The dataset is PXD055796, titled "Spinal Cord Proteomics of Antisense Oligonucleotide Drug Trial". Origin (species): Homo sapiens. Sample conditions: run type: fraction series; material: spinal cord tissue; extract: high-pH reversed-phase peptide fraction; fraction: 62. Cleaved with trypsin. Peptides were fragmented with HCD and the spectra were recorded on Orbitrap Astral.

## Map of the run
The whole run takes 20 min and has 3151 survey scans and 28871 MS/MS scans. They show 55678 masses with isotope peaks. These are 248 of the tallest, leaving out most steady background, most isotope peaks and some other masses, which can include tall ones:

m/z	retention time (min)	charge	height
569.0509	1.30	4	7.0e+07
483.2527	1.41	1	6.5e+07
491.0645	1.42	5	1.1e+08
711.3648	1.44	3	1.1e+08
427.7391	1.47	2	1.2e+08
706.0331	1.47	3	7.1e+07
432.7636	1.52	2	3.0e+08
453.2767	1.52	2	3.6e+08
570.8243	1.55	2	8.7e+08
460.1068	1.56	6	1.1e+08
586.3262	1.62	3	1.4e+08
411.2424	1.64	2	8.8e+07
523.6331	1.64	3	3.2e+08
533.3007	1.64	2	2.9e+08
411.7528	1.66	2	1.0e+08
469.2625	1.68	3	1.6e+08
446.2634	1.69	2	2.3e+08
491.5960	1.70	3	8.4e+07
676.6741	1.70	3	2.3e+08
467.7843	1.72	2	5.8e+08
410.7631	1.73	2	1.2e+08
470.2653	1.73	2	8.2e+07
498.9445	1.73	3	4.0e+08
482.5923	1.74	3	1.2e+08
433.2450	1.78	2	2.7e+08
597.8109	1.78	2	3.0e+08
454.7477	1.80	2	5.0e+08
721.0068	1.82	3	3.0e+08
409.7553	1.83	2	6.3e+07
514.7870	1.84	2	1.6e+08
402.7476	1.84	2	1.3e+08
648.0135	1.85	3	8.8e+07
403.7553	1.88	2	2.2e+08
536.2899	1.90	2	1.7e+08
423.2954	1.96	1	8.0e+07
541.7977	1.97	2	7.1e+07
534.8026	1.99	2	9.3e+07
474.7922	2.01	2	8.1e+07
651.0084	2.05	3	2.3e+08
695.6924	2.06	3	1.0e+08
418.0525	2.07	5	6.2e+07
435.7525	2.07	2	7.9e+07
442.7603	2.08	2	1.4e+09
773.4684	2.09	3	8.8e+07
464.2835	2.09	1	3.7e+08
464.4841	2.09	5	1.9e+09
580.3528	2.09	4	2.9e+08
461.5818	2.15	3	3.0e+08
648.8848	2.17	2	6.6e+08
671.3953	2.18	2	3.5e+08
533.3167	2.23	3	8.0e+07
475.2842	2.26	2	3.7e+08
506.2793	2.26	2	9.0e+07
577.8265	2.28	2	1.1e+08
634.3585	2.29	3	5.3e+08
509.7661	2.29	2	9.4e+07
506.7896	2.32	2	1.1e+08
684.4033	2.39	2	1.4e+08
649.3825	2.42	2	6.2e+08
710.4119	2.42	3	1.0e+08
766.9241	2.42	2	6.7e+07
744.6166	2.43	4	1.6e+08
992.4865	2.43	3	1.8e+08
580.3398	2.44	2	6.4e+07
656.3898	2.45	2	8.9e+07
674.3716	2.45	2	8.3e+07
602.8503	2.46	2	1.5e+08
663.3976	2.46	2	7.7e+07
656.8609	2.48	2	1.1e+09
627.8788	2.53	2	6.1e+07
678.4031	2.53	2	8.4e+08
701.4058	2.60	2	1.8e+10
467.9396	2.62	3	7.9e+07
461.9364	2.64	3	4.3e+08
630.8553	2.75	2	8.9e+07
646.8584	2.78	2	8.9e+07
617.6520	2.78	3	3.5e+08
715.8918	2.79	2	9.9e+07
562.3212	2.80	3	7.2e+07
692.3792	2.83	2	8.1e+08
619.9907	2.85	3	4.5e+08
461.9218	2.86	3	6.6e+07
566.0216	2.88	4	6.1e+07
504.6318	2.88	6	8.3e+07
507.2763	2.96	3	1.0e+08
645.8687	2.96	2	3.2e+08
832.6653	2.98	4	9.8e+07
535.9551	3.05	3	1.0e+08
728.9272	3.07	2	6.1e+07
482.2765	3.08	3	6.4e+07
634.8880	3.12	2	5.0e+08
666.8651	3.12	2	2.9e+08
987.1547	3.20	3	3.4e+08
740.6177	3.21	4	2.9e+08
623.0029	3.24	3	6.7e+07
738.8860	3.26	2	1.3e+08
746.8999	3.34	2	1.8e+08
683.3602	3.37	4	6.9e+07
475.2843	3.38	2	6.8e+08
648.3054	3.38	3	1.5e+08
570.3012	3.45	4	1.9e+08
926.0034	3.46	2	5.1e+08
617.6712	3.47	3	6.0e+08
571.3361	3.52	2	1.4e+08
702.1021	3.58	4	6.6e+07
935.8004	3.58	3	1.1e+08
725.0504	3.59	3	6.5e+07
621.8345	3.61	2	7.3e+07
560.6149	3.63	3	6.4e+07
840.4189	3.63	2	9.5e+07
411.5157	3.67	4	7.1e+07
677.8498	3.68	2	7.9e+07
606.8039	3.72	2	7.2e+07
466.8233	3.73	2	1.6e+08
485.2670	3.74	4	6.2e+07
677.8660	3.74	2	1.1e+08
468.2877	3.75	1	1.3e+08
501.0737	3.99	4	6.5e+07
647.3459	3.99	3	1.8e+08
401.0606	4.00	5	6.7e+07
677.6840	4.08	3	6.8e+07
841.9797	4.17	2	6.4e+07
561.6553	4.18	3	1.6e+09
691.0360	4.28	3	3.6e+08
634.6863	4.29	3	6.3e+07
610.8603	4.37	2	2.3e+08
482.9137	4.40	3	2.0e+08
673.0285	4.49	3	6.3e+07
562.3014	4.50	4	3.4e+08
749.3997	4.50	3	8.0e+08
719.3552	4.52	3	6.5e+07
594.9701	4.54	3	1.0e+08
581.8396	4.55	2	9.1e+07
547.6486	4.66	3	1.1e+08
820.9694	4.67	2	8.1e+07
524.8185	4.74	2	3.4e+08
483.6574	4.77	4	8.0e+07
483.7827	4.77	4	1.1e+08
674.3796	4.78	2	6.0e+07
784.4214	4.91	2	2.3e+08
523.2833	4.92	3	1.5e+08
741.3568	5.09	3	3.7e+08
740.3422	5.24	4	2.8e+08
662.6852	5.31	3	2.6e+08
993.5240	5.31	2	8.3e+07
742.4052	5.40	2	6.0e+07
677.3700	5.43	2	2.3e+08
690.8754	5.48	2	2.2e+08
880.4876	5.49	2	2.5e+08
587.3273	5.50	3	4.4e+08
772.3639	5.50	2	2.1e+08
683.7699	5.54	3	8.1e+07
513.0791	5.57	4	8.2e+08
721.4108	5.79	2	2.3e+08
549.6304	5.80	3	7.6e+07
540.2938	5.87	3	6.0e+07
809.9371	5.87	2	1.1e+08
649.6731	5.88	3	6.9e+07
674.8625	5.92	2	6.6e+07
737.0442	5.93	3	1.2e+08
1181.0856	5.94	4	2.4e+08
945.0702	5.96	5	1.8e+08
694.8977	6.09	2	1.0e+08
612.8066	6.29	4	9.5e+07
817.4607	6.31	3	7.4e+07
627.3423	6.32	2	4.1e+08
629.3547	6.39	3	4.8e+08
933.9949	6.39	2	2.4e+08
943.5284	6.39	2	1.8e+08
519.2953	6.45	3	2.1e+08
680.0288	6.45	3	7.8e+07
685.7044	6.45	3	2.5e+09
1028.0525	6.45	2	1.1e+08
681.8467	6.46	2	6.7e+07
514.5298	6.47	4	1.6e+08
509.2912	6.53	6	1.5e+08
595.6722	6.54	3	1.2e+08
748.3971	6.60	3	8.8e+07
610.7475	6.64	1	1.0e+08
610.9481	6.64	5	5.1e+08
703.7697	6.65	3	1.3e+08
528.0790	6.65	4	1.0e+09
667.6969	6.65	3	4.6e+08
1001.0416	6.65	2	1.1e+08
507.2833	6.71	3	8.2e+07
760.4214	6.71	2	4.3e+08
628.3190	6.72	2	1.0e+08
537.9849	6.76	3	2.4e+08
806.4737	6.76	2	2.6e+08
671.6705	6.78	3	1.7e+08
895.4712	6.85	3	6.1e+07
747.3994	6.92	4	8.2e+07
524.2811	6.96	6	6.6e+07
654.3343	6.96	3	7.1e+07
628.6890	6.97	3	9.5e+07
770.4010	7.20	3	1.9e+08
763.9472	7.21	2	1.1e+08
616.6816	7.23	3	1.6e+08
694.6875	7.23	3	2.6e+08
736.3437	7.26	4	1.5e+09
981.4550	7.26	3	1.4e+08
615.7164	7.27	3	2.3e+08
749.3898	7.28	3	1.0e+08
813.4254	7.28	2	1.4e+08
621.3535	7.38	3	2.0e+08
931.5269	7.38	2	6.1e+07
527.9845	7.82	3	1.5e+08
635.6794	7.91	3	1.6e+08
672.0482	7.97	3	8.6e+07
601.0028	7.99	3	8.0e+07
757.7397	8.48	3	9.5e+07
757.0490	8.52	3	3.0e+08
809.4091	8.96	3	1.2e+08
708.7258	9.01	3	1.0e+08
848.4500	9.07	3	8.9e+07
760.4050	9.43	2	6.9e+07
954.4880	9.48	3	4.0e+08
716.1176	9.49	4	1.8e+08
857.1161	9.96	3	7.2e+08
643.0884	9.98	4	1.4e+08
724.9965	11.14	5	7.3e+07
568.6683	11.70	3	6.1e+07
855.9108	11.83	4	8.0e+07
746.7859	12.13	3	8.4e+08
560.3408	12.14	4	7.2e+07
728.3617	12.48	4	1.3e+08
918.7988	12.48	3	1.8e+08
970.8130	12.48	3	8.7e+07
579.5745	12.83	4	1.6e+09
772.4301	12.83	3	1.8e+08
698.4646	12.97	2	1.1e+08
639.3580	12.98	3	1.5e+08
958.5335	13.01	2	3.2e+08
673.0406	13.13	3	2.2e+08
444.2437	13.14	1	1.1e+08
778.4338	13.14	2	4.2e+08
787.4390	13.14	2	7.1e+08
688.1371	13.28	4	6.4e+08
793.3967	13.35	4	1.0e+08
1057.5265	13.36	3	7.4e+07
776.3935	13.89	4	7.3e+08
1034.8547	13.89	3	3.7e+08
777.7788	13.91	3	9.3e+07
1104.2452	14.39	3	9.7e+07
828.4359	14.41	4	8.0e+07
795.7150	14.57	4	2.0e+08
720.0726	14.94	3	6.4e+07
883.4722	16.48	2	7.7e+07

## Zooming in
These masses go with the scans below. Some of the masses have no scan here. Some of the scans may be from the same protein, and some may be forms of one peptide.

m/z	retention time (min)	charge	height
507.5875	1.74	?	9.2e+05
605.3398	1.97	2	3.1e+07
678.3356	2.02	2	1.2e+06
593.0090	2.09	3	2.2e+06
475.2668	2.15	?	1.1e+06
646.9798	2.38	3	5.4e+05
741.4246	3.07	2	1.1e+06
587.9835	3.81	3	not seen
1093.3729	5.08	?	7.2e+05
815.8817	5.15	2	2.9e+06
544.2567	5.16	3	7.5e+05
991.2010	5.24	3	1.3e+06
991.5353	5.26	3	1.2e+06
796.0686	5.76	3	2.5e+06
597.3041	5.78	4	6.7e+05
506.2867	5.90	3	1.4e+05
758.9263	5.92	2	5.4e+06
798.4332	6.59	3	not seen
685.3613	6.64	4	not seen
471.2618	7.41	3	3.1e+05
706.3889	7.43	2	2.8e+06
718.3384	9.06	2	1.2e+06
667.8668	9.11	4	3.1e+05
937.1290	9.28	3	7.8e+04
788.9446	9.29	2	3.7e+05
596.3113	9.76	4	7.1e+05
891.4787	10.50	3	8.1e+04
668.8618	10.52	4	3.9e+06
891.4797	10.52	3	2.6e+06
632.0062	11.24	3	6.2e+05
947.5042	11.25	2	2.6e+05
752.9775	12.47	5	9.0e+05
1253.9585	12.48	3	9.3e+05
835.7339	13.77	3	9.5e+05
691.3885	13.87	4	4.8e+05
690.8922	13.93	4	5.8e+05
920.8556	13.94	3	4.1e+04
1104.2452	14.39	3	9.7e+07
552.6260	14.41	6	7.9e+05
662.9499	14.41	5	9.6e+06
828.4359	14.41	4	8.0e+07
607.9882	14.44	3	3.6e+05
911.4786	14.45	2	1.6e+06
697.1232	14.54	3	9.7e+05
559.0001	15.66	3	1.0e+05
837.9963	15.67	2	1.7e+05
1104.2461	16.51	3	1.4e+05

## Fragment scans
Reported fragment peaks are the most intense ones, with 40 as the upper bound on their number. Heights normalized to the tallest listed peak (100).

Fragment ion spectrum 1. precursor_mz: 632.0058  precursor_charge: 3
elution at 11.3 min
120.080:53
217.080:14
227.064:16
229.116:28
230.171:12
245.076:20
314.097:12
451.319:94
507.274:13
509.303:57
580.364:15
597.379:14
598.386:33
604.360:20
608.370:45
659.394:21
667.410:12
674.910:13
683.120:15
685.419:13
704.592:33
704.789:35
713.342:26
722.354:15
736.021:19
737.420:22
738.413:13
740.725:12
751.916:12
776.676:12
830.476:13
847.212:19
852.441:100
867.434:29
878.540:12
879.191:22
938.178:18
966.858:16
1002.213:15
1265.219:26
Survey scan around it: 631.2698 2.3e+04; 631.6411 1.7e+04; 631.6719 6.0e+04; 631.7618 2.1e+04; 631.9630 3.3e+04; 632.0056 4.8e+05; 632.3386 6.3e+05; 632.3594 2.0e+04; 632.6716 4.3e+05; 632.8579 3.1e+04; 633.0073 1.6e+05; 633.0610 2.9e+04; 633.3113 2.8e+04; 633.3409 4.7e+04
Peaks accounted for:
y1 451.319
y2 598.386
y3 685.419
b2 509.303
b3 608.370
b4 737.420
b5 852.441
y3-H2O 667.410
int ES 217.080
int ED-H2O 227.064
int VE 229.116
int ED 245.076
immonium F 120.080
Putative IDs:
1. (tmtpro)-GFVEDLDESFK(tmtpro) - 0.99

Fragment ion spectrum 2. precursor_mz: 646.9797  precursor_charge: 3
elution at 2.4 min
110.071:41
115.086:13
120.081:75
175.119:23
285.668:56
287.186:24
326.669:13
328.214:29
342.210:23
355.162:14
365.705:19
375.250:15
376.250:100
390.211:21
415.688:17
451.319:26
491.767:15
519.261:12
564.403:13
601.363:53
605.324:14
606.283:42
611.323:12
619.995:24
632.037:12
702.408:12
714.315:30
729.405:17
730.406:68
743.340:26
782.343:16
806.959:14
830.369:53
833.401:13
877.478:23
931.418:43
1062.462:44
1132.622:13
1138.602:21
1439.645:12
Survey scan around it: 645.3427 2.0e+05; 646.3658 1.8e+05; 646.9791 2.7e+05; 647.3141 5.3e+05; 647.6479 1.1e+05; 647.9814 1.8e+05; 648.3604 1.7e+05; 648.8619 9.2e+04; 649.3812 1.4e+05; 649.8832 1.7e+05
Peaks accounted for:
y1 175.119
y4 390.211
y5 519.261
y6 606.283
y7 743.340
y8 830.369
y8++ 415.688
y9 931.418
y10 1062.462
y14++ 782.343
b1 376.250
b3 601.363
b4 730.406
b5 877.478
a4 702.408
int PQE 355.162
immonium H 110.071
immonium F 120.081
Putative IDs:
1. (tmtpro)-APQEFMTSHSEAGSR - 0.99

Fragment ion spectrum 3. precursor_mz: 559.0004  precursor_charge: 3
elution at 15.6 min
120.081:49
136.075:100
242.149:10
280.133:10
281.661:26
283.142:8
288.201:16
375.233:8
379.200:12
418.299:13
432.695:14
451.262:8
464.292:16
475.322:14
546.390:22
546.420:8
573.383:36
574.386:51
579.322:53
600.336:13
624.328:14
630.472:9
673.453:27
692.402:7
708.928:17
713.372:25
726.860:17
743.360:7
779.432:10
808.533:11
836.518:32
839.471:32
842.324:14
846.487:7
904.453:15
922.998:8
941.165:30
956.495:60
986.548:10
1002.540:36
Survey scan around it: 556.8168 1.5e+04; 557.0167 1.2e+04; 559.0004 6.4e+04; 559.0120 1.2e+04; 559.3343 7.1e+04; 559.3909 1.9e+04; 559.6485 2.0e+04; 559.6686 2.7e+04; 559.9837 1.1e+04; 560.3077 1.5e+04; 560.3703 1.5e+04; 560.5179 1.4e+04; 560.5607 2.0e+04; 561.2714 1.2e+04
Peaks accounted for:
y2 288.201
y3 451.262
y4 579.322
y5 692.402
y6 839.471
y7 1002.540
b1 418.299
b2 475.322
b3 574.386
b4 673.453
b5 836.518
a3 546.390
int LQ 242.149
immonium F 120.081
immonium Y 136.075
Putative IDs:
1. (tmtpro)-LGVVYFLQYIR - 0.99

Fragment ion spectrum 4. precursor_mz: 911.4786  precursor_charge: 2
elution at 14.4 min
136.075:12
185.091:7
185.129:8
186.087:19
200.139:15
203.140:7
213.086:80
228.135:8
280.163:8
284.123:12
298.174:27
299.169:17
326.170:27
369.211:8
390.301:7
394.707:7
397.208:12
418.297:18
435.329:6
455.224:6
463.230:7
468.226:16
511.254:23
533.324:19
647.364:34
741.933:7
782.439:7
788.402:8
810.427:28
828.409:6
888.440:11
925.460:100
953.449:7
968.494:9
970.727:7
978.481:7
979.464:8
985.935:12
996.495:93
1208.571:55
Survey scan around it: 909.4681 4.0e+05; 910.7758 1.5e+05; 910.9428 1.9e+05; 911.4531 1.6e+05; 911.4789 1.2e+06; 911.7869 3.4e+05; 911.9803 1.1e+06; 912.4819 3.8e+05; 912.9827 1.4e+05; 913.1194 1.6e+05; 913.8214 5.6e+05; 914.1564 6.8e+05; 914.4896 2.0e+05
Peaks accounted for:
y2 203.140
b1 418.297
b2 533.324
b3 647.364
b4 810.427
b5 925.460
b6 996.495
b8 1208.571
y2-H2O 185.129
b6-H2O 978.481
b6-NH3 979.464
a1 390.301
a4 782.439
a6 968.494
int PD-CO 185.091
int AN 186.087
int NI-CO 200.139
int PD 213.086
int NI 228.135
int DAP 284.123
int IAN 299.169
int PDI 326.170
int APDI 397.208
immonium Y 136.075
Putative IDs:
1. (tmtpro)-LDNYDAPDIANIAI - 0.99

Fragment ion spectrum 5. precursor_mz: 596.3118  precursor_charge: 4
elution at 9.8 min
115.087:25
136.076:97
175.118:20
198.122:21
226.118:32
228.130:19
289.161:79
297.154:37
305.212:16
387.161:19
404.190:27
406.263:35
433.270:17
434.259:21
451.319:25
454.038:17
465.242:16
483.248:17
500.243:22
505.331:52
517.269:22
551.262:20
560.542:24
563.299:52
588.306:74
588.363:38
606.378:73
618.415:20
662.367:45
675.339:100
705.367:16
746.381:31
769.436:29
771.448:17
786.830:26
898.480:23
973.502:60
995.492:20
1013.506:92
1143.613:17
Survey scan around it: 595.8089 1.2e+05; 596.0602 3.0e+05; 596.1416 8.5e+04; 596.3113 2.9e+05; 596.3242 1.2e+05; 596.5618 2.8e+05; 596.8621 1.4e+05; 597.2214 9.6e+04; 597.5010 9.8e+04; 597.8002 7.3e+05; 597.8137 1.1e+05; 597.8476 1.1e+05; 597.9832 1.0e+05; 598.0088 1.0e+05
Peaks accounted for:
y1 175.118
y2 289.161
y3 404.190
y4 517.269
y5 588.306
y6 675.339
y7 746.381
y10 973.502
y12 1143.613
b1 406.263
b2 505.331
b3 606.378
b4 769.436
b5 898.480
b6 1013.506
y3-NH3 387.161
y4-NH3 500.243
y12-H2O++ 563.299
b3-H2O 588.363
b6-H2O 995.492
int PQ-CO 198.122
int PQ 226.118
int PQA 297.154
immonium Y 136.076
intact tag 305.212
Putative IDs:
1. (tmtpro)-TVTYEDPQAVGGLASALDNR selected as M+1 - 0.99

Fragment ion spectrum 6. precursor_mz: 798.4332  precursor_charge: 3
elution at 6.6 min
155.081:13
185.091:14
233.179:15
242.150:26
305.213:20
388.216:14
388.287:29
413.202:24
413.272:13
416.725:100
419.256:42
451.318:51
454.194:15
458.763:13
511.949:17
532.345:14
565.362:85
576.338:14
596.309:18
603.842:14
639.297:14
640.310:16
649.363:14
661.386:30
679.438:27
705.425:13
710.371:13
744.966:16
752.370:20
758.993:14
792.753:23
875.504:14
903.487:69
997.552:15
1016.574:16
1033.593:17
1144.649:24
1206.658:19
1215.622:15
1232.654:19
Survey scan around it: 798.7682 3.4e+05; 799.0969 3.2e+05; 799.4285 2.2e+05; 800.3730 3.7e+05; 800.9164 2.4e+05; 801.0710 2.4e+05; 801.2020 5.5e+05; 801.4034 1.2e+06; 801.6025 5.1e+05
Peaks accounted for:
y1 451.318
y2 565.362
b1 419.256
b2 532.345
b3 661.386
b6 903.487
b7 1016.574
b8 1144.649
y3-NH3 705.425
y8-NH3 1232.654
precursor-NH3+++ 792.753
int PS 185.091
int LQ 242.150
int PSDL 413.202
intact tag 305.213
Putative IDs:
1. (tmtpro)-NLENGALQPSDLDR(cit)NK(tmtpro) - 0.90

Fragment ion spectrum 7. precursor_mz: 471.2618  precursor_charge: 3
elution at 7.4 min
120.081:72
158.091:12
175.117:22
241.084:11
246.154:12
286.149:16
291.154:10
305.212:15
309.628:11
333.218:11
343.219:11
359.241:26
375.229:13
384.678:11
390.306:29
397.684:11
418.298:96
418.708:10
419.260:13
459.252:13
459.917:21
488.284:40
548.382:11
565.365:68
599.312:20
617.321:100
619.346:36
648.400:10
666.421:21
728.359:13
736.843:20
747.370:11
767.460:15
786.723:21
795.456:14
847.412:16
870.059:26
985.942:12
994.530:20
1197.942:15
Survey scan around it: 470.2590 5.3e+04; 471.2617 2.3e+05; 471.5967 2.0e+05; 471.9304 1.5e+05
Peaks accounted for:
y1 175.117
y2 246.154
y3 359.241
y4 488.284
y5 617.321
y7 847.412
b1 418.298
b2 565.365
b3 666.421
b4 795.456
y1-NH3 158.091
y5-H2O 599.312
y6-H2O 728.359
b3-H2O 648.400
a1 390.306
a4 767.460
immonium F 120.081
intact tag 305.212
Putative IDs:
1. (tmtpro)-LFTEEELAR - 0.99

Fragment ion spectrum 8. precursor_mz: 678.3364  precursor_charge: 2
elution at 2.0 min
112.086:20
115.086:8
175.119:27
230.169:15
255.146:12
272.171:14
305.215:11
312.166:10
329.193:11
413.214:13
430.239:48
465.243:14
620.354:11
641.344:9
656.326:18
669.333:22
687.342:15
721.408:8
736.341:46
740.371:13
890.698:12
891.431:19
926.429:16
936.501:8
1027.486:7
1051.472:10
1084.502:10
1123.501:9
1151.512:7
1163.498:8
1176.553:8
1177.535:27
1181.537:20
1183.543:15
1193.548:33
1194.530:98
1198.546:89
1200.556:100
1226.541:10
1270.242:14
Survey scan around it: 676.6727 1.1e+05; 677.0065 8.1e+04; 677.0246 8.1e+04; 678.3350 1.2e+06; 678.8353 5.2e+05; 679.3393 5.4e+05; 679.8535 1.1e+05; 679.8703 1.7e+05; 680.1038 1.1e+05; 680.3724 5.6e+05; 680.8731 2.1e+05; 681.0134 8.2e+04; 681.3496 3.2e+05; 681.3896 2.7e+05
Peaks accounted for:
y1 175.119
y2 272.171
y3 329.193
y4 430.239
y7 687.342
y9 891.431
b1 465.243
b3 669.333
b4 740.371
b6 926.429
b7 1027.486
b8 1084.502
b9 1181.537
y2-NH3 255.146
y3-NH3 312.166
y4-NH3 413.214
a3 641.344
immonium R-NH3 112.086
intact tag 305.215
Putative IDs:
1. (tmtpro)-C(cam)GFAGETGPR - 0.99

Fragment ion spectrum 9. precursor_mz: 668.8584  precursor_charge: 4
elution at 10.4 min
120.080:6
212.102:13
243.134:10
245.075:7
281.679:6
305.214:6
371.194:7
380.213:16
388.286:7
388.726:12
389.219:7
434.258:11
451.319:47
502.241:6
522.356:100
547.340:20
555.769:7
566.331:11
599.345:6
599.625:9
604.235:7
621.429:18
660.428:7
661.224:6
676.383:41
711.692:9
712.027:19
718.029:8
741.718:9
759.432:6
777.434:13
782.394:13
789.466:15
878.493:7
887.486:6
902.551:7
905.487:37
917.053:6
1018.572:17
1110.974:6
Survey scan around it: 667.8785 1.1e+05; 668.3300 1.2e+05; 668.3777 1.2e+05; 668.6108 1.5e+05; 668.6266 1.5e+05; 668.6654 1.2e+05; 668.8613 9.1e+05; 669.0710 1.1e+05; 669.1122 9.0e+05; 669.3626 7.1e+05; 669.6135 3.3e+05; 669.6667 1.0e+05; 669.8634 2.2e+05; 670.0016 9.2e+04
Peaks accounted for:
y1 451.319
y2 522.356
y3 621.429
b1 434.258
b2 547.340
b3 676.383
b4 777.434
b5 905.487
b6 1018.572
b5-H2O 887.486
int LE 243.134
int LEQ 371.194
intact tag 305.214
Putative IDs:
1. (tmtpro)-ELETQLLEQC(cam)TVDTSVAK(tmtpro) - 0.99

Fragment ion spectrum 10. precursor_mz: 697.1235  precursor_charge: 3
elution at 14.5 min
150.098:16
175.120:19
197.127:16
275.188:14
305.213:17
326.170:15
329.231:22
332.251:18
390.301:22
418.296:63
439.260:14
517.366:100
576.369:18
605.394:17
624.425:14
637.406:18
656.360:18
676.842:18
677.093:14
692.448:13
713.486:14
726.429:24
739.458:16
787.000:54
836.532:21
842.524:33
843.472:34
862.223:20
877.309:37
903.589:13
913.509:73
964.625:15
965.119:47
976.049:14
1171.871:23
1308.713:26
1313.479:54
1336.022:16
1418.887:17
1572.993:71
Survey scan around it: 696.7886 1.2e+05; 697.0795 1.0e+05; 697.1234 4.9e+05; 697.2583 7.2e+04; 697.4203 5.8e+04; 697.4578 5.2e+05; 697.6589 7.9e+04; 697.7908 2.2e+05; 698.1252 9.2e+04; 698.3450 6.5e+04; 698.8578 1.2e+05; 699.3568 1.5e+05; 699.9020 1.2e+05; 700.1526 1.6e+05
Peaks accounted for:
y1 175.120
y8++ 624.425
y11 1572.993
y11++ 787.000
y12++ 836.532
b1 418.296
b2 517.366
b4 713.486
b5 842.524
y5-NH3 903.589
a1 390.301
int PVE 326.170
intact tag 305.213
Putative IDs:
1. (tmtpro)-IVPVEITISLLK(tmtpro)R - 0.90

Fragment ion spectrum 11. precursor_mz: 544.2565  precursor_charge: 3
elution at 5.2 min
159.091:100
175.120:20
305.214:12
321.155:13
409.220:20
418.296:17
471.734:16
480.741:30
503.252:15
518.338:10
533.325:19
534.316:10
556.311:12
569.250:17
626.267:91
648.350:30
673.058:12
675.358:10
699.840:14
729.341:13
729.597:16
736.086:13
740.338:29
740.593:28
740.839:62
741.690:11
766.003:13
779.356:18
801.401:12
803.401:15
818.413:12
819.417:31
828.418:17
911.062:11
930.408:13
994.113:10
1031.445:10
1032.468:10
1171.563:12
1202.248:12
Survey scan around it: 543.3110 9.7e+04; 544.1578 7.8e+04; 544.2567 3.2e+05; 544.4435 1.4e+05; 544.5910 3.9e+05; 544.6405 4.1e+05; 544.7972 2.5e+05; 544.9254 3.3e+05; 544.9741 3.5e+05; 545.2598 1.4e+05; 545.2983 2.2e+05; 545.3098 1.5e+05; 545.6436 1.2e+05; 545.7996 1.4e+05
Peaks accounted for:
y1 175.120
y3 409.220
y4 569.250
y5 626.267
b1 418.296
b2 533.325
b3 648.350
b5 819.417
y2-NH3 321.155
b5-H2O 801.401
immonium W 159.091
intact tag 305.214
Putative IDs:
1. (tmtpro)-IDDNGWGC(cam)AYR - 0.99

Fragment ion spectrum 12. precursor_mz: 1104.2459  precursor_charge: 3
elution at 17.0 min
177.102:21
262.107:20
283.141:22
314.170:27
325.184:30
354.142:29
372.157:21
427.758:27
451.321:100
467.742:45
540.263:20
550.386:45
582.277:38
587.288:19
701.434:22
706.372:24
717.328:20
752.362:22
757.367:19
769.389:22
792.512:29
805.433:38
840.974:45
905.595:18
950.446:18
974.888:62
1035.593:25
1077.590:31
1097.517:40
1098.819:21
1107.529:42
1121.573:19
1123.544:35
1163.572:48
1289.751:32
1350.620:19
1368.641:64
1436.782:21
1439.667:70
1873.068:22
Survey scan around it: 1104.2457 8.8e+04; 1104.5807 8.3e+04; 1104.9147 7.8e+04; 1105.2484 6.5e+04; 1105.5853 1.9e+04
Peaks accounted for:
y1 451.321
y2 550.386
y4 792.512
y5 905.595
y14 1873.068
b4 706.372
b5 805.433
b9 1163.572
y9-NH3 1289.751
b11-NH3 1350.620
int APN 283.141
int EAL 314.170
int PNI 325.184
Putative IDs:
1. (tmtpro)-DATNVGDEGGFAPNILENSEALELVK(tmtpro) - 0.90

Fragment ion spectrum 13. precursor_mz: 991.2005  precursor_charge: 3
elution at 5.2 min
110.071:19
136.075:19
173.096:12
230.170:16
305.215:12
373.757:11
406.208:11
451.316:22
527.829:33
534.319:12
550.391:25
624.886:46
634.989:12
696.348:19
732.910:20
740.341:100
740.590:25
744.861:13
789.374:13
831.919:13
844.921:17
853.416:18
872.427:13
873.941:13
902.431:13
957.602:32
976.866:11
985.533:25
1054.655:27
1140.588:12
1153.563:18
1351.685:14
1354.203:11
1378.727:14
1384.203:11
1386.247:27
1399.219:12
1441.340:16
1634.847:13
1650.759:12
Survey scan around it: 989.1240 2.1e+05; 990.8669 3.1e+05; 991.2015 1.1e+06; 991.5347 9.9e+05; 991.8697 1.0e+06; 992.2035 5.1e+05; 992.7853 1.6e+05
Peaks accounted for:
y1 451.316
y2 550.391
y4++ 373.757
y6 957.602
y7 1054.655
y7++ 527.829
y9++ 624.886
b3 534.319
b13-NH3++ 853.416
int PPPN 406.208
intact tag 305.215
Putative IDs:
1. (tmtpro)-AGTRTDSREDEISPPPPNPVVK(tmtpro) selected as M+1 - 0.65

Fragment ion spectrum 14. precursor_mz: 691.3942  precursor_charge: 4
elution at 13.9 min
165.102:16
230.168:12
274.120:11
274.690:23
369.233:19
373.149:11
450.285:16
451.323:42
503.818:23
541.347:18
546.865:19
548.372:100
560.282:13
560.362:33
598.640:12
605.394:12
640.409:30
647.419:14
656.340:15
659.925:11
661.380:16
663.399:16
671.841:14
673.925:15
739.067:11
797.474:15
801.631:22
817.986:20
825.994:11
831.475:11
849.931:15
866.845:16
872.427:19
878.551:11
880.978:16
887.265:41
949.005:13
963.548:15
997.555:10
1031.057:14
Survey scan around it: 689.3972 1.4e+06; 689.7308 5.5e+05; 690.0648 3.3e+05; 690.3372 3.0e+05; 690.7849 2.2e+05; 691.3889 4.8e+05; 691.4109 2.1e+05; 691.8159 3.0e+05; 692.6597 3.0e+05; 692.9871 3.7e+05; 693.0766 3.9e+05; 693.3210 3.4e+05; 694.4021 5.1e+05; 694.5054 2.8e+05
Peaks accounted for:
y1 451.323
y2 548.372
y2++ 274.690
b2 541.347
b3 640.409
b4++ 369.233
b7++ 503.818
b8++ 560.362
b10++ 673.925
b13-NH3++ 831.475
Putative IDs:
1. (tmtpro)-VHVPVLGLVQNMSVFQC(cam)PK(tmtpro) selected as M+2 - 0.90

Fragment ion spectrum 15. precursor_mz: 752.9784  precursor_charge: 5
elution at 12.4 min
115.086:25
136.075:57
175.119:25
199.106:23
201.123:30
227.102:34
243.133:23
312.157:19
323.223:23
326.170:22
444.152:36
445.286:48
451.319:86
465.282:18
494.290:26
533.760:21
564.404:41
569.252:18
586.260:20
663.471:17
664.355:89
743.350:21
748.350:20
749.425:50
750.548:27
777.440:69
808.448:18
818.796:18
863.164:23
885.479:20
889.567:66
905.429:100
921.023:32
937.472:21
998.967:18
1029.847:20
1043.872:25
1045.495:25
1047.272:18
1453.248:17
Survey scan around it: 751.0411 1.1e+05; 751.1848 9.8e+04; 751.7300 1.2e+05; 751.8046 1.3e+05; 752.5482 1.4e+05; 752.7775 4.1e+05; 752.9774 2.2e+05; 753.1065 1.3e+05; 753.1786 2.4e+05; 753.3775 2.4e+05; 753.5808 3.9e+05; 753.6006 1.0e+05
Peaks accounted for:
y1 451.319
y2 564.404
y3 663.471
y5 889.567
y5++ 445.286
b5 664.355
b6 777.440
b7 937.472
int PEV 326.170
int PC(cam)AD 444.152
immonium Y 136.075
Putative IDs:
1. (tmtpro)-ASGSGLC(cam)EGDEVVSINGNPC(cam)ADLTYPEVIK(tmtpro) selected as M+1 - 0.60

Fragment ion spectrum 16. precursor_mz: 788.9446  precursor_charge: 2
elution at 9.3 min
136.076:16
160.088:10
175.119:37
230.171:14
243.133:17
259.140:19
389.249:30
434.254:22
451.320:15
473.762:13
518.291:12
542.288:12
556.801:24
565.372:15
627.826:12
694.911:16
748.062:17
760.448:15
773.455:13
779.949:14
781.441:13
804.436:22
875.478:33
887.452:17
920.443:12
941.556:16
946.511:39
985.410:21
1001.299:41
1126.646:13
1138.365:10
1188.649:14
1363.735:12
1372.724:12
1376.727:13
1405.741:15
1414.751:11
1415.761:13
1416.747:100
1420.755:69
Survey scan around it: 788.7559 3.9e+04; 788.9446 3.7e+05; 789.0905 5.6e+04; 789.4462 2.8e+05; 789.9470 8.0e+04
Peaks accounted for:
y1 175.119
y3 389.249
y4 518.291
y7 773.455
b1 434.254
b4 804.436
b5 875.478
b6 946.511
b8 1188.649
y2-NH3 259.140
precursor-H2O++ 779.949
Putative IDs:
1. (tmtpro)-EQLEAALELTR - 0.99

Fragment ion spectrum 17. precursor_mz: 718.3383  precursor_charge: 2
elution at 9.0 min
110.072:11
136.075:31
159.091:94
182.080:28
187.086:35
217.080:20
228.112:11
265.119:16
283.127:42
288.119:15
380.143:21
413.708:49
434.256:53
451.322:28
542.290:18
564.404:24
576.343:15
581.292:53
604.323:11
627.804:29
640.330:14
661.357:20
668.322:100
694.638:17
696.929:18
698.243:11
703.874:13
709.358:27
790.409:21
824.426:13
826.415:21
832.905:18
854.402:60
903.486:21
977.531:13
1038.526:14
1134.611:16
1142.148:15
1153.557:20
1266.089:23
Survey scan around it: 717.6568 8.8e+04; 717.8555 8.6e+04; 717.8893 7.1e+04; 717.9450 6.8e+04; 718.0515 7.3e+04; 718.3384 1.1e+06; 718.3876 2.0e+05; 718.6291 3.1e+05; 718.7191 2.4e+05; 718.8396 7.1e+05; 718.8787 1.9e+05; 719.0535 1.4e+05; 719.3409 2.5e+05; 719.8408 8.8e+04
Peaks accounted for:
y1 182.080
y2 283.127
b1 434.256
b2 581.292
b3 668.322
b4 854.402
b6 1038.526
b7 1153.557
y2-H2O 265.119
y3-H2O 380.143
b3-CH4SO 604.323
b4-CH4SO 790.409
b5-CH4SO 903.486
a3 640.330
int DT 217.080
int ADT 288.119
immonium Y 136.075
immonium W 159.091
Putative IDs:
1. (tmtpro)-EM(ox)SWIADTY - 0.99

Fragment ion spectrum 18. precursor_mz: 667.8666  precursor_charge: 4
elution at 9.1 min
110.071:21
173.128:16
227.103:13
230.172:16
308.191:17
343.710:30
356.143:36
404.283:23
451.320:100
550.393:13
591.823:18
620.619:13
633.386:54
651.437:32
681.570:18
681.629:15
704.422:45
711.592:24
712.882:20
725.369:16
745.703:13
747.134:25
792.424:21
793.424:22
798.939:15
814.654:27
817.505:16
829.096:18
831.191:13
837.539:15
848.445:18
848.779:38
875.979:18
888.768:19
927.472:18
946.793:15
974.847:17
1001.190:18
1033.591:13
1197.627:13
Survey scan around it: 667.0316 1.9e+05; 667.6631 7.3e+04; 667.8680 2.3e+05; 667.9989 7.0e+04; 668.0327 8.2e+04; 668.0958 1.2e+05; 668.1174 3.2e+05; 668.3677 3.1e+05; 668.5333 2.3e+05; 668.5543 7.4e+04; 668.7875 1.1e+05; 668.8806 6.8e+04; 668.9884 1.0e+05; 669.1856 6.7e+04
Peaks accounted for:
y1 451.320
y2 550.393
y3 651.437
y5 837.539
b1 404.283
b3 633.386
b4 704.422
b5 817.505
b7 1033.591
int PEE 356.143
Putative IDs:
1. (tmtpro)-VQTALSETQDPEEVSVTVK(tmtpro) - 0.99

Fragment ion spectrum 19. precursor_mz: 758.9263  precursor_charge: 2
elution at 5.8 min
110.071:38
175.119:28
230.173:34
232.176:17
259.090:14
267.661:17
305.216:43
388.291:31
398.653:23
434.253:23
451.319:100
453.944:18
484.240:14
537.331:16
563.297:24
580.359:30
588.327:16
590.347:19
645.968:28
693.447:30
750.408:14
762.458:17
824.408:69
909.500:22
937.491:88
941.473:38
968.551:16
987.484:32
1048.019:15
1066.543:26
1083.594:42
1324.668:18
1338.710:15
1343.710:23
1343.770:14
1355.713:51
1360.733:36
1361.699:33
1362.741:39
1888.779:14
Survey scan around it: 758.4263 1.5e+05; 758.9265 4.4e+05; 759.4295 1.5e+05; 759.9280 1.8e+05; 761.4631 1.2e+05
Peaks accounted for:
y1 451.319
y2 580.359
y3 693.447
y6 1083.594
b1 434.253
b2 563.297
b4 824.408
b5 937.491
b6 1066.543
a5 909.500
precursor-NH3++ 750.408
intact tag 305.216
Putative IDs:
1. (tmtpro)-EEFNIEK(tmtpro) - 0.95

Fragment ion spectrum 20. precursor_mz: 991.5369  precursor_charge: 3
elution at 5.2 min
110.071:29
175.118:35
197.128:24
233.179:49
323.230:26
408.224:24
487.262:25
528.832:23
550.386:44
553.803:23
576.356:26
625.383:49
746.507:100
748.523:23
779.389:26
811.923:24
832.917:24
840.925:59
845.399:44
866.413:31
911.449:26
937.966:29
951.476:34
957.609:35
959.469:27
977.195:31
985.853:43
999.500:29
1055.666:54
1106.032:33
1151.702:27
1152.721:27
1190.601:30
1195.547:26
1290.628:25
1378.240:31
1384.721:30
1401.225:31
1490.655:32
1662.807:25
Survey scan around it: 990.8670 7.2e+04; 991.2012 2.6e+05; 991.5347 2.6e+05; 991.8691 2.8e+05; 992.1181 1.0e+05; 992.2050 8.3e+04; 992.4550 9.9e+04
Peaks accounted for:
y2 550.386
y4 746.507
y6 957.609
y8 1151.702
y8++ 576.356
Putative IDs:
1. (tmtpro)-AGTRTDSREDEISPPPPNPVVK(tmtpro) selected as M+2 - 0.50

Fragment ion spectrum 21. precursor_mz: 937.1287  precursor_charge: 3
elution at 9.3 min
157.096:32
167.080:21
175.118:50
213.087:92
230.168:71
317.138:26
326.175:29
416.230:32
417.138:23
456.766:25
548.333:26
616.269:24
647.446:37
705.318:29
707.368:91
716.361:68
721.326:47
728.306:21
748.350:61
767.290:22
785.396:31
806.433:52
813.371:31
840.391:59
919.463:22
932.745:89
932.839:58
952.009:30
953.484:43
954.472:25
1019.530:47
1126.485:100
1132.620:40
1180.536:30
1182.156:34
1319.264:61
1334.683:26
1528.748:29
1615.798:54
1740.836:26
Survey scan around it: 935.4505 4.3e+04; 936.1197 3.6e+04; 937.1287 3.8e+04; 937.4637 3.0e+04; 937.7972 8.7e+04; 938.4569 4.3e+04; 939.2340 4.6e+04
Peaks accounted for:
y1 175.118
y4 416.230
y8 785.396
y10 953.484
b4 707.368
b5 806.433
a3 548.333
Putative IDs:
1. (tmtpro)-AAEMVPDLPSPPM(ox)EAPAPASNPSGR - 0.90

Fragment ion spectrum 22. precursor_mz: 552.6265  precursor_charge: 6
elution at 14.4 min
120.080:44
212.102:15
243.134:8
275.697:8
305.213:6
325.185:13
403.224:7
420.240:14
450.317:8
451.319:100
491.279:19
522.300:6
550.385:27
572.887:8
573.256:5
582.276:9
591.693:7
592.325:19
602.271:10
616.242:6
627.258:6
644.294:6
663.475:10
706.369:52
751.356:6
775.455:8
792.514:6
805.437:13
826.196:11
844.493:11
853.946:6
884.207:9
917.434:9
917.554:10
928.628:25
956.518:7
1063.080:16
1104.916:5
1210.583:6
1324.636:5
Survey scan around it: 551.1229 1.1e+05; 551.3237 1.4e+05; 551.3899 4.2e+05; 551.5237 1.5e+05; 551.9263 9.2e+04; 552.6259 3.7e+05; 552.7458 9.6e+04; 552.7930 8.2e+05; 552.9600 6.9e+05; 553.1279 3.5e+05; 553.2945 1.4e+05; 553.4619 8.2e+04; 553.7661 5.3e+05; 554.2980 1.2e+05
Same neutral mass as scan 12, at another charge, but 3 min earlier. Shared peaks include that scan's b4, b5, y1, y2 and y4.
Peaks accounted for:
y1 451.319
y2 550.385
y2++ 275.697
y3 663.475
y4 792.514
b1 420.240
b2 491.279
b3 592.325
b4 706.369
b5 805.437
int PN 212.102
int LE 243.134
int PNI 325.185
immonium F 120.080
intact tag 305.213
Putative IDs:
1. (tmtpro)-DATNVGDEGGFAPNILENSEALELVK(tmtpro) - 0.90

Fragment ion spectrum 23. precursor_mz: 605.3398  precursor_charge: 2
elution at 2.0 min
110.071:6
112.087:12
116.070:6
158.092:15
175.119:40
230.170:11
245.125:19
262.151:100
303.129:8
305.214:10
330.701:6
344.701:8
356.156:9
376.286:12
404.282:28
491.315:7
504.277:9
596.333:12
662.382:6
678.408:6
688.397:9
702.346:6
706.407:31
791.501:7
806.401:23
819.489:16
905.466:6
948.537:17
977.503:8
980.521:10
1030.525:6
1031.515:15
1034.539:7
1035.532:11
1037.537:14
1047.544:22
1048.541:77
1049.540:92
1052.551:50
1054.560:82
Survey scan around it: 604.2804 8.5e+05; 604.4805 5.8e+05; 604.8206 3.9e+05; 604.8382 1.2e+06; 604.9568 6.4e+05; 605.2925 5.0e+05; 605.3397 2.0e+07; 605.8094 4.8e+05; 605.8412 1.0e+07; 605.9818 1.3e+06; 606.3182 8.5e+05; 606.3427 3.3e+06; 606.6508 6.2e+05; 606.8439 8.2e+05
Peaks accounted for:
y1 175.119
y2 262.151
y4 504.277
y7 806.401
b1 404.282
b2 491.315
b4 706.407
b5 819.489
b6 948.537
y1-NH3 158.092
y2-NH3 245.125
y6-NH3 702.346
b4-H2O 688.397
a1 376.286
a4 678.408
precursor-H2O++ 596.333
int SNT 303.129
immonium R-NH3 112.087
intact tag 305.214
Putative IDs:
1. (tmtpro)-VSNTLESR - 0.99

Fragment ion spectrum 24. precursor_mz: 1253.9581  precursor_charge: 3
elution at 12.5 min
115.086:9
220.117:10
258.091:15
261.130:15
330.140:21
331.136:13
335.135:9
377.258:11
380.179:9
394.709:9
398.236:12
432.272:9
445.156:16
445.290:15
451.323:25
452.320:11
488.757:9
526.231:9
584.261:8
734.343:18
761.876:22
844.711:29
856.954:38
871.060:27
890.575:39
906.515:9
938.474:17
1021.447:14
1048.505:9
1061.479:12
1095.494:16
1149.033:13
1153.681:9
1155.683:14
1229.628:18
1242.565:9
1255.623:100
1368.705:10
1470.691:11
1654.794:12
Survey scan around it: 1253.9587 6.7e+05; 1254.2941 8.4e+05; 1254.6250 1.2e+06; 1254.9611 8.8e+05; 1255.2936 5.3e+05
Peaks accounted for:
y1 451.323
y5++ 445.290
y7 1153.681
b8-H2O 1048.505
Putative IDs:
1. (tmtpro)-ASGSGLC(cam)EGDEVVSINGNPC(cam)ADLTYPEVIK(tmtpro) - 0.60

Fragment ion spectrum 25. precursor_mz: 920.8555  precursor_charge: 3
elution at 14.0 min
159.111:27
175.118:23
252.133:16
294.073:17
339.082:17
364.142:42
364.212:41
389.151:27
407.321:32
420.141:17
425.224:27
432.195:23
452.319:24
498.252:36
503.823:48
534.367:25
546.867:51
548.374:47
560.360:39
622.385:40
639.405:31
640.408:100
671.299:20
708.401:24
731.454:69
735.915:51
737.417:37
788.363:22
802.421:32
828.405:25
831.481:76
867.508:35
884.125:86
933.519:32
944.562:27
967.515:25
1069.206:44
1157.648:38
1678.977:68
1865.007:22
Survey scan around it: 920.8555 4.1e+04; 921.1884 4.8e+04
Peaks accounted for:
y2 548.374
y3 708.401
b3 640.408
b7++ 503.823
b8++ 560.360
b13 1678.977
b13-NH3++ 831.481
Putative IDs:
1. (tmtpro)-VHVPVLGLVQNMSVFQC(cam)PK(tmtpro) - 0.90

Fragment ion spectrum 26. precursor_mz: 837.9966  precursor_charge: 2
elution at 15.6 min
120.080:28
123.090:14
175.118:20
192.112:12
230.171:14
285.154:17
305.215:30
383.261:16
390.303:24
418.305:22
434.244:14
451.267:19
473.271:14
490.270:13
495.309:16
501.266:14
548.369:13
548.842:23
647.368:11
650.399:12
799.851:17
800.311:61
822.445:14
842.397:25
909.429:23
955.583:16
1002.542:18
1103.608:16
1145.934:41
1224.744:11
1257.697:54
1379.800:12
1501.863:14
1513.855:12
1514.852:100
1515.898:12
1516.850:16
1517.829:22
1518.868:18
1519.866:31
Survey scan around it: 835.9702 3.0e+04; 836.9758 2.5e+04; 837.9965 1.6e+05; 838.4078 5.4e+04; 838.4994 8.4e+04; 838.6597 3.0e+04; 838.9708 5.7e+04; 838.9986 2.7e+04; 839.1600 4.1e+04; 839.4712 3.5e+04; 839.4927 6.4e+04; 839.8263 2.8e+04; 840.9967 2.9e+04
Same neutral mass as scan 3, in a different charge state and at about the same time. The peaks in common include scan 3's b1, y3 and y7.
Peaks accounted for:
y1 175.118
y3 451.267
y7 1002.542
y10 1257.697
b1 418.305
b8 1224.744
y3-NH3 434.244
y6-NH3 822.445
a1 390.303
immonium F 120.080
intact tag 305.215
Putative IDs:
1. (tmtpro)-LGVVYFLQYIR - 0.90

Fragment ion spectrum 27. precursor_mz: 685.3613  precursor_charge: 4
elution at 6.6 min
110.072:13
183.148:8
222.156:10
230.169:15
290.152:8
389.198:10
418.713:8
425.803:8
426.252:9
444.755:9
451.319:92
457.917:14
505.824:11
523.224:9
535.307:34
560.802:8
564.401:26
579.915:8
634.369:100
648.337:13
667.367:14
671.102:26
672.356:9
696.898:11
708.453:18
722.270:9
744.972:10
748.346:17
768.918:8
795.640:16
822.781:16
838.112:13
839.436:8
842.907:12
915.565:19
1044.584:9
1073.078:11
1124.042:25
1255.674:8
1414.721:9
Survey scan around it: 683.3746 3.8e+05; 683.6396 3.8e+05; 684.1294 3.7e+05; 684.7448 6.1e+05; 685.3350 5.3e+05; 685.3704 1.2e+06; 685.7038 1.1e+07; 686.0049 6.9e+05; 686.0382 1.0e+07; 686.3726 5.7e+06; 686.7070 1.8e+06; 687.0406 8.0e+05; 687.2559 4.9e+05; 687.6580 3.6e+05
Peaks accounted for:
y1 451.319
y2 564.401
y4 708.453
y10++ 648.337
b2 535.307
b3 634.369
b7 1044.584
Putative IDs:
1. (tmtpro)-TEVPLAEN(deam)QRSGPDC(cam)AGSLK(tmtpro) - 0.60
2. (tmtpro)-TEVPLAENQ(deam)RSGPDC(cam)AGSLK(tmtpro) - 0.25
3. (tmtpro)-TEVPLAENQRSGPDC(cam)AGSLK(tmtpro) selected as M+1 - 0.05

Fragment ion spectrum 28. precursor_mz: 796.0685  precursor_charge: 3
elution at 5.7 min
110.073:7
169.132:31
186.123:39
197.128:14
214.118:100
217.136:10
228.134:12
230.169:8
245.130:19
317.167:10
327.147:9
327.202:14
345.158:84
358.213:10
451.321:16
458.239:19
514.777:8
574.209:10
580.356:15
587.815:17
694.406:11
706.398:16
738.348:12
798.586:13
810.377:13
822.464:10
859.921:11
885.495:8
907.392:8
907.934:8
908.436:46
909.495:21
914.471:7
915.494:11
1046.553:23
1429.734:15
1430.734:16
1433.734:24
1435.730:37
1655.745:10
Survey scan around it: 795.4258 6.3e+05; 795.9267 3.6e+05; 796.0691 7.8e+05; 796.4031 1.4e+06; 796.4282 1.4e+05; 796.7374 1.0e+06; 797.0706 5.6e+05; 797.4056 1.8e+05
Peaks accounted for:
y1 451.321
y2 580.356
y3 694.406
y4 822.464
y5 909.495
y6 1046.553
y8++ 587.815
y11++ 738.348
y13++ 810.377
y14++ 859.921
y15++ 908.436
b2 214.118
b3 345.158
b4 458.239
y6-H2O++ 514.777
b3-H2O 327.147
a2 186.123
a3 317.167
int PV-CO 169.132
int PV 197.128
int ML-CO 217.136
int ML 245.130
int MLL 358.213
immonium H 110.073
Putative IDs:
1. NVMLLPVGSADDGAHSQNEK(tmtpro) - 0.99

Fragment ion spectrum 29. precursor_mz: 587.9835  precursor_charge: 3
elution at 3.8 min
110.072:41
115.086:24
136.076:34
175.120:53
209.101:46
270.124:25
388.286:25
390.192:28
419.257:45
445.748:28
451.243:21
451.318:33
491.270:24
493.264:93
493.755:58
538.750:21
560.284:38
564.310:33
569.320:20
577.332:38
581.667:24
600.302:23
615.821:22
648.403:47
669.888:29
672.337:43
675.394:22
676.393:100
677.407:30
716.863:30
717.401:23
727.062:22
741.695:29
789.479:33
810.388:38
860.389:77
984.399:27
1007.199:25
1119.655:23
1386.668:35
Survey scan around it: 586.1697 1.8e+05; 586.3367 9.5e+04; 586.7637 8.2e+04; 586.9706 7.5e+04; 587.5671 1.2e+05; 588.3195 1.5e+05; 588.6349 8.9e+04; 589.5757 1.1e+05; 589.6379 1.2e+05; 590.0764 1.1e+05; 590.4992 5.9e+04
Peaks accounted for:
y1 175.120
y5 560.284
y8 860.389
y13++ 672.337
b1 419.257
b3 577.332
b4 676.393
b5 789.479
a4 648.403
Putative IDs:
1. (tmtpro)-NTGVILANDANAER - 0.99

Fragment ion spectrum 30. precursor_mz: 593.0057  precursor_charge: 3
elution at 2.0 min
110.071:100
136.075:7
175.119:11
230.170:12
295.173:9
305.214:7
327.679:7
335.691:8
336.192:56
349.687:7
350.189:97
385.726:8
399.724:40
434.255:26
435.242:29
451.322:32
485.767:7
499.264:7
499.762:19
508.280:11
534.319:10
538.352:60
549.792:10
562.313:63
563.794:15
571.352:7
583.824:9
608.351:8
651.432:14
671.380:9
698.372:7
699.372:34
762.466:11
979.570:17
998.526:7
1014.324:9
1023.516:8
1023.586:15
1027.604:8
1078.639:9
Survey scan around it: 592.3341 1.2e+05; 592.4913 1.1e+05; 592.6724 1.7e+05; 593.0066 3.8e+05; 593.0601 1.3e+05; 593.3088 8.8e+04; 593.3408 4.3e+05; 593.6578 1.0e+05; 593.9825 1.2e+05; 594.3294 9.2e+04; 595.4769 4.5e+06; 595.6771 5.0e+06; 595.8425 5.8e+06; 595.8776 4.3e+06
Peaks accounted for:
y1 451.322
y2 538.352
y3 651.432
y6 979.570
y7 1078.639
y8++ 608.351
b1 434.255
b2 562.313
b3 699.372
b3++ 350.189
b4++ 399.724
b5++ 435.242
b6 998.526
b6++ 499.762
b7++ 563.794
y4-NH3 762.466
a2 534.319
a3 671.380
immonium H 110.071
intact tag 305.214
Putative IDs:
1. (tmtpro)-EQHVAEQISK(tmtpro) - 0.99

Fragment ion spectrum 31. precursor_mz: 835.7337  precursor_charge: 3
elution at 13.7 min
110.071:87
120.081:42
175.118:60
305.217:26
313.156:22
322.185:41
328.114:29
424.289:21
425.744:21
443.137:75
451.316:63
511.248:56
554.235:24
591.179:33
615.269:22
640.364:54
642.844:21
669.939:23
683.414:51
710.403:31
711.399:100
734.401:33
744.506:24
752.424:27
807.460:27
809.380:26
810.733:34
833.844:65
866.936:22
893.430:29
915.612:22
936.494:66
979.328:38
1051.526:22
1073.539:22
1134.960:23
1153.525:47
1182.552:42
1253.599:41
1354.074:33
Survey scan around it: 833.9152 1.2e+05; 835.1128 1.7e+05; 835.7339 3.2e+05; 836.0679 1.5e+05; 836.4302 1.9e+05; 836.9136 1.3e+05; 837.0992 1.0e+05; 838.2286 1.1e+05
Peaks accounted for:
y1 175.118
y2 322.185
y5 710.403
y6 807.460
y7 936.494
y8 1051.526
y9 1182.552
y10 1253.599
b3 640.364
b4 711.399
b8 1153.525
a1 424.289
int PDD 328.114
int PDDD 443.137
immonium F 120.081
intact tag 305.217
Putative IDs:
1. (tmtpro)-FTSAPDDDVAMDEPFLQFR - 0.99

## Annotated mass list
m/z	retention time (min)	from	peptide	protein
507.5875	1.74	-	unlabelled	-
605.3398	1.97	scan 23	(tmtpro)-VSNTLESR	ATP6V1E1 (or a close relative)
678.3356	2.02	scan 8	(tmtpro)-C(cam)GFAGETGPR	ACTR10
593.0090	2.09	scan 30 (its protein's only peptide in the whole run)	(tmtpro)-EQHVAEQISK(tmtpro)	PLCB2 (rests on one peptide)
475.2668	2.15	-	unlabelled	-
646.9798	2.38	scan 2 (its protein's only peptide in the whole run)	(tmtpro)-APQEFMTSHSEAGSR	ADPGK (rests on one peptide)
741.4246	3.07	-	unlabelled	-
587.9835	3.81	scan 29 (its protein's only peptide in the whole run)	(tmtpro)-NTGVILANDANAER	NOP2 (rests on one peptide)
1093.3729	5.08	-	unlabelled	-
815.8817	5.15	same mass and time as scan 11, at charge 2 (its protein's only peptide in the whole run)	(tmtpro)-IDDNGWGC(cam)AYR	UFSP2 (rests on one peptide)
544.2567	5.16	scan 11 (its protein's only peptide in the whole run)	(tmtpro)-IDDNGWGC(cam)AYR	UFSP2 (rests on one peptide)
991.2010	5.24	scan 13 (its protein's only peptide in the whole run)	(tmtpro)-AGTRTDSREDEISPPPPNPVVK(tmtpro) selected as M+1 (uncertain)	PRKAR1A, if the peptide is right (rests on one peptide)
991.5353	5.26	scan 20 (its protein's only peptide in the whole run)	(tmtpro)-AGTRTDSREDEISPPPPNPVVK(tmtpro) selected as M+2 (only a guess)	PRKAR1A, if the peptide is right (rests on one peptide)
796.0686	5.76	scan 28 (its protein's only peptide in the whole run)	NVMLLPVGSADDGAHSQNEK(tmtpro)	CNDP2 (rests on one peptide)
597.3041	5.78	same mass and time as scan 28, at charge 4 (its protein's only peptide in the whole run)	NVMLLPVGSADDGAHSQNEK(tmtpro)	CNDP2 (rests on one peptide)
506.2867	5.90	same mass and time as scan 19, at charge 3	(tmtpro)-EEFNIEK(tmtpro)	ATP6V1E1 (or a close relative)
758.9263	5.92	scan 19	(tmtpro)-EEFNIEK(tmtpro)	ATP6V1E1 (or a close relative)
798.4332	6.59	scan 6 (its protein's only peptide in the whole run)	(tmtpro)-NLENGALQPSDLDR(cit)NK(tmtpro)	STK24 (or a close relative) (rests on one peptide)
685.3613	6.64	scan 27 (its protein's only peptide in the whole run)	(tmtpro)-TEVPLAEN(deam)QRSGPDC(cam)AGSLK(tmtpro) (uncertain)	SYNPO2 (rests on one peptide)
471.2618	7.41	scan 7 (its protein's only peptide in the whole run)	(tmtpro)-LFTEEELAR	NENF (rests on one peptide)
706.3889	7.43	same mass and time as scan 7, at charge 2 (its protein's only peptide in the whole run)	(tmtpro)-LFTEEELAR	NENF (rests on one peptide)
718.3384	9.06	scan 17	(tmtpro)-EM(ox)SWIADTY	GLUD1 (or a close relative)
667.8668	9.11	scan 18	(tmtpro)-VQTALSETQDPEEVSVTVK(tmtpro)	CLTC
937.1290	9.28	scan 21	(tmtpro)-AAEMVPDLPSPPM(ox)EAPAPASNPSGR	TOM1L2
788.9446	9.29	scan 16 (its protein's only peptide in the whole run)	(tmtpro)-EQLEAALELTR	PLEKHA4 (rests on one peptide)
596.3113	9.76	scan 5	(tmtpro)-TVTYEDPQAVGGLASALDNR selected as M+1	TOM1L2
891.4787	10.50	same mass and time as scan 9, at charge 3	(tmtpro)-ELETQLLEQC(cam)TVDTSVAK(tmtpro)	ACTR10
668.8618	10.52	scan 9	(tmtpro)-ELETQLLEQC(cam)TVDTSVAK(tmtpro)	ACTR10
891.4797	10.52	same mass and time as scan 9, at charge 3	(tmtpro)-ELETQLLEQC(cam)TVDTSVAK(tmtpro)	ACTR10
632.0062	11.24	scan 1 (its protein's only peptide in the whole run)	(tmtpro)-GFVEDLDESFK(tmtpro)	TMX3 (rests on one peptide)
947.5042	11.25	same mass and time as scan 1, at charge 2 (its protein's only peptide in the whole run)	(tmtpro)-GFVEDLDESFK(tmtpro)	TMX3 (rests on one peptide)
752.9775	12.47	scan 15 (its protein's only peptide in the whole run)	(tmtpro)-ASGSGLC(cam)EGDEVVSINGNPC(cam)ADLTYPEVIK(tmtpro) selected as M+1 (uncertain)	SYNPO2, if the peptide is right (rests on one peptide)
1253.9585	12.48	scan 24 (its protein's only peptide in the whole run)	(tmtpro)-ASGSGLC(cam)EGDEVVSINGNPC(cam)ADLTYPEVIK(tmtpro) (uncertain)	SYNPO2, if the peptide is right (rests on one peptide)
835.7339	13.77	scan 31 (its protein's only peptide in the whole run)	(tmtpro)-FTSAPDDDVAMDEPFLQFR	FRMD8P1 (or a close relative) (rests on one peptide)
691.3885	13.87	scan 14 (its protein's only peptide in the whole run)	(tmtpro)-VHVPVLGLVQNMSVFQC(cam)PK(tmtpro) selected as M+2	NUBPL (rests on one peptide)
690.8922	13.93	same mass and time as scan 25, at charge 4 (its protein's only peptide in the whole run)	(tmtpro)-VHVPVLGLVQNMSVFQC(cam)PK(tmtpro)	NUBPL (rests on one peptide)
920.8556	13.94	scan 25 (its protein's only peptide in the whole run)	(tmtpro)-VHVPVLGLVQNMSVFQC(cam)PK(tmtpro)	NUBPL (rests on one peptide)
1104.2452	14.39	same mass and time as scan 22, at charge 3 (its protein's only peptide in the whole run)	(tmtpro)-DATNVGDEGGFAPNILENSEALELVK(tmtpro)	ENO2 (rests on one peptide)
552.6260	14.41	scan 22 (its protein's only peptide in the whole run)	(tmtpro)-DATNVGDEGGFAPNILENSEALELVK(tmtpro)	ENO2 (rests on one peptide)
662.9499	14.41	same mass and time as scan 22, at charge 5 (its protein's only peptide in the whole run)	(tmtpro)-DATNVGDEGGFAPNILENSEALELVK(tmtpro)	ENO2 (rests on one peptide)
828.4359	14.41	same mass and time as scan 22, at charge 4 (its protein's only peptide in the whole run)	(tmtpro)-DATNVGDEGGFAPNILENSEALELVK(tmtpro)	ENO2 (rests on one peptide)
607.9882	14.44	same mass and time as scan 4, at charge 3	(tmtpro)-LDNYDAPDIANIAI	CLTC
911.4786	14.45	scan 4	(tmtpro)-LDNYDAPDIANIAI	CLTC
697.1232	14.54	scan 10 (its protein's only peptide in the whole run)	(tmtpro)-IVPVEITISLLK(tmtpro)R	CMPK1 (rests on one peptide)
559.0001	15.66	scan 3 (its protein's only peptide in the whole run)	(tmtpro)-LGVVYFLQYIR	SEL1L (rests on one peptide)
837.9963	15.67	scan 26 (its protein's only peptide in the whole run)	(tmtpro)-LGVVYFLQYIR	SEL1L (rests on one peptide)
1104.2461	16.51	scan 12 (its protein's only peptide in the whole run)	(tmtpro)-DATNVGDEGGFAPNILENSEALELVK(tmtpro)	ENO2 (rests on one peptide)

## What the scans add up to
- Scans 4 and 18: 2 peptides of Clathrin heavy chain 1 (CLTC, Q00610). These scans cover residues 975-993 and 1047-1060 of its 1675 residues.
- Scans 5 and 21: 2 peptides of TOM1-like protein 2 (TOM1L2, Q6ZVM7). These scans cover residues 401-420 and 470-494 of its 507 residues.
- Scans 8 and 9: 2 peptides of Actin-related protein 10 (ACTR10, Q9NZ32). These scans cover residues 27-36 and 174-191 of its 417 residues.
- Scans 19 and 23: 2 peptides of V-type proton ATPase subunit E 1 (ATP6V1E1, P36543). These scans cover residues 36-42 and 192-199 of its 226 residues. Each could also come from a close relative.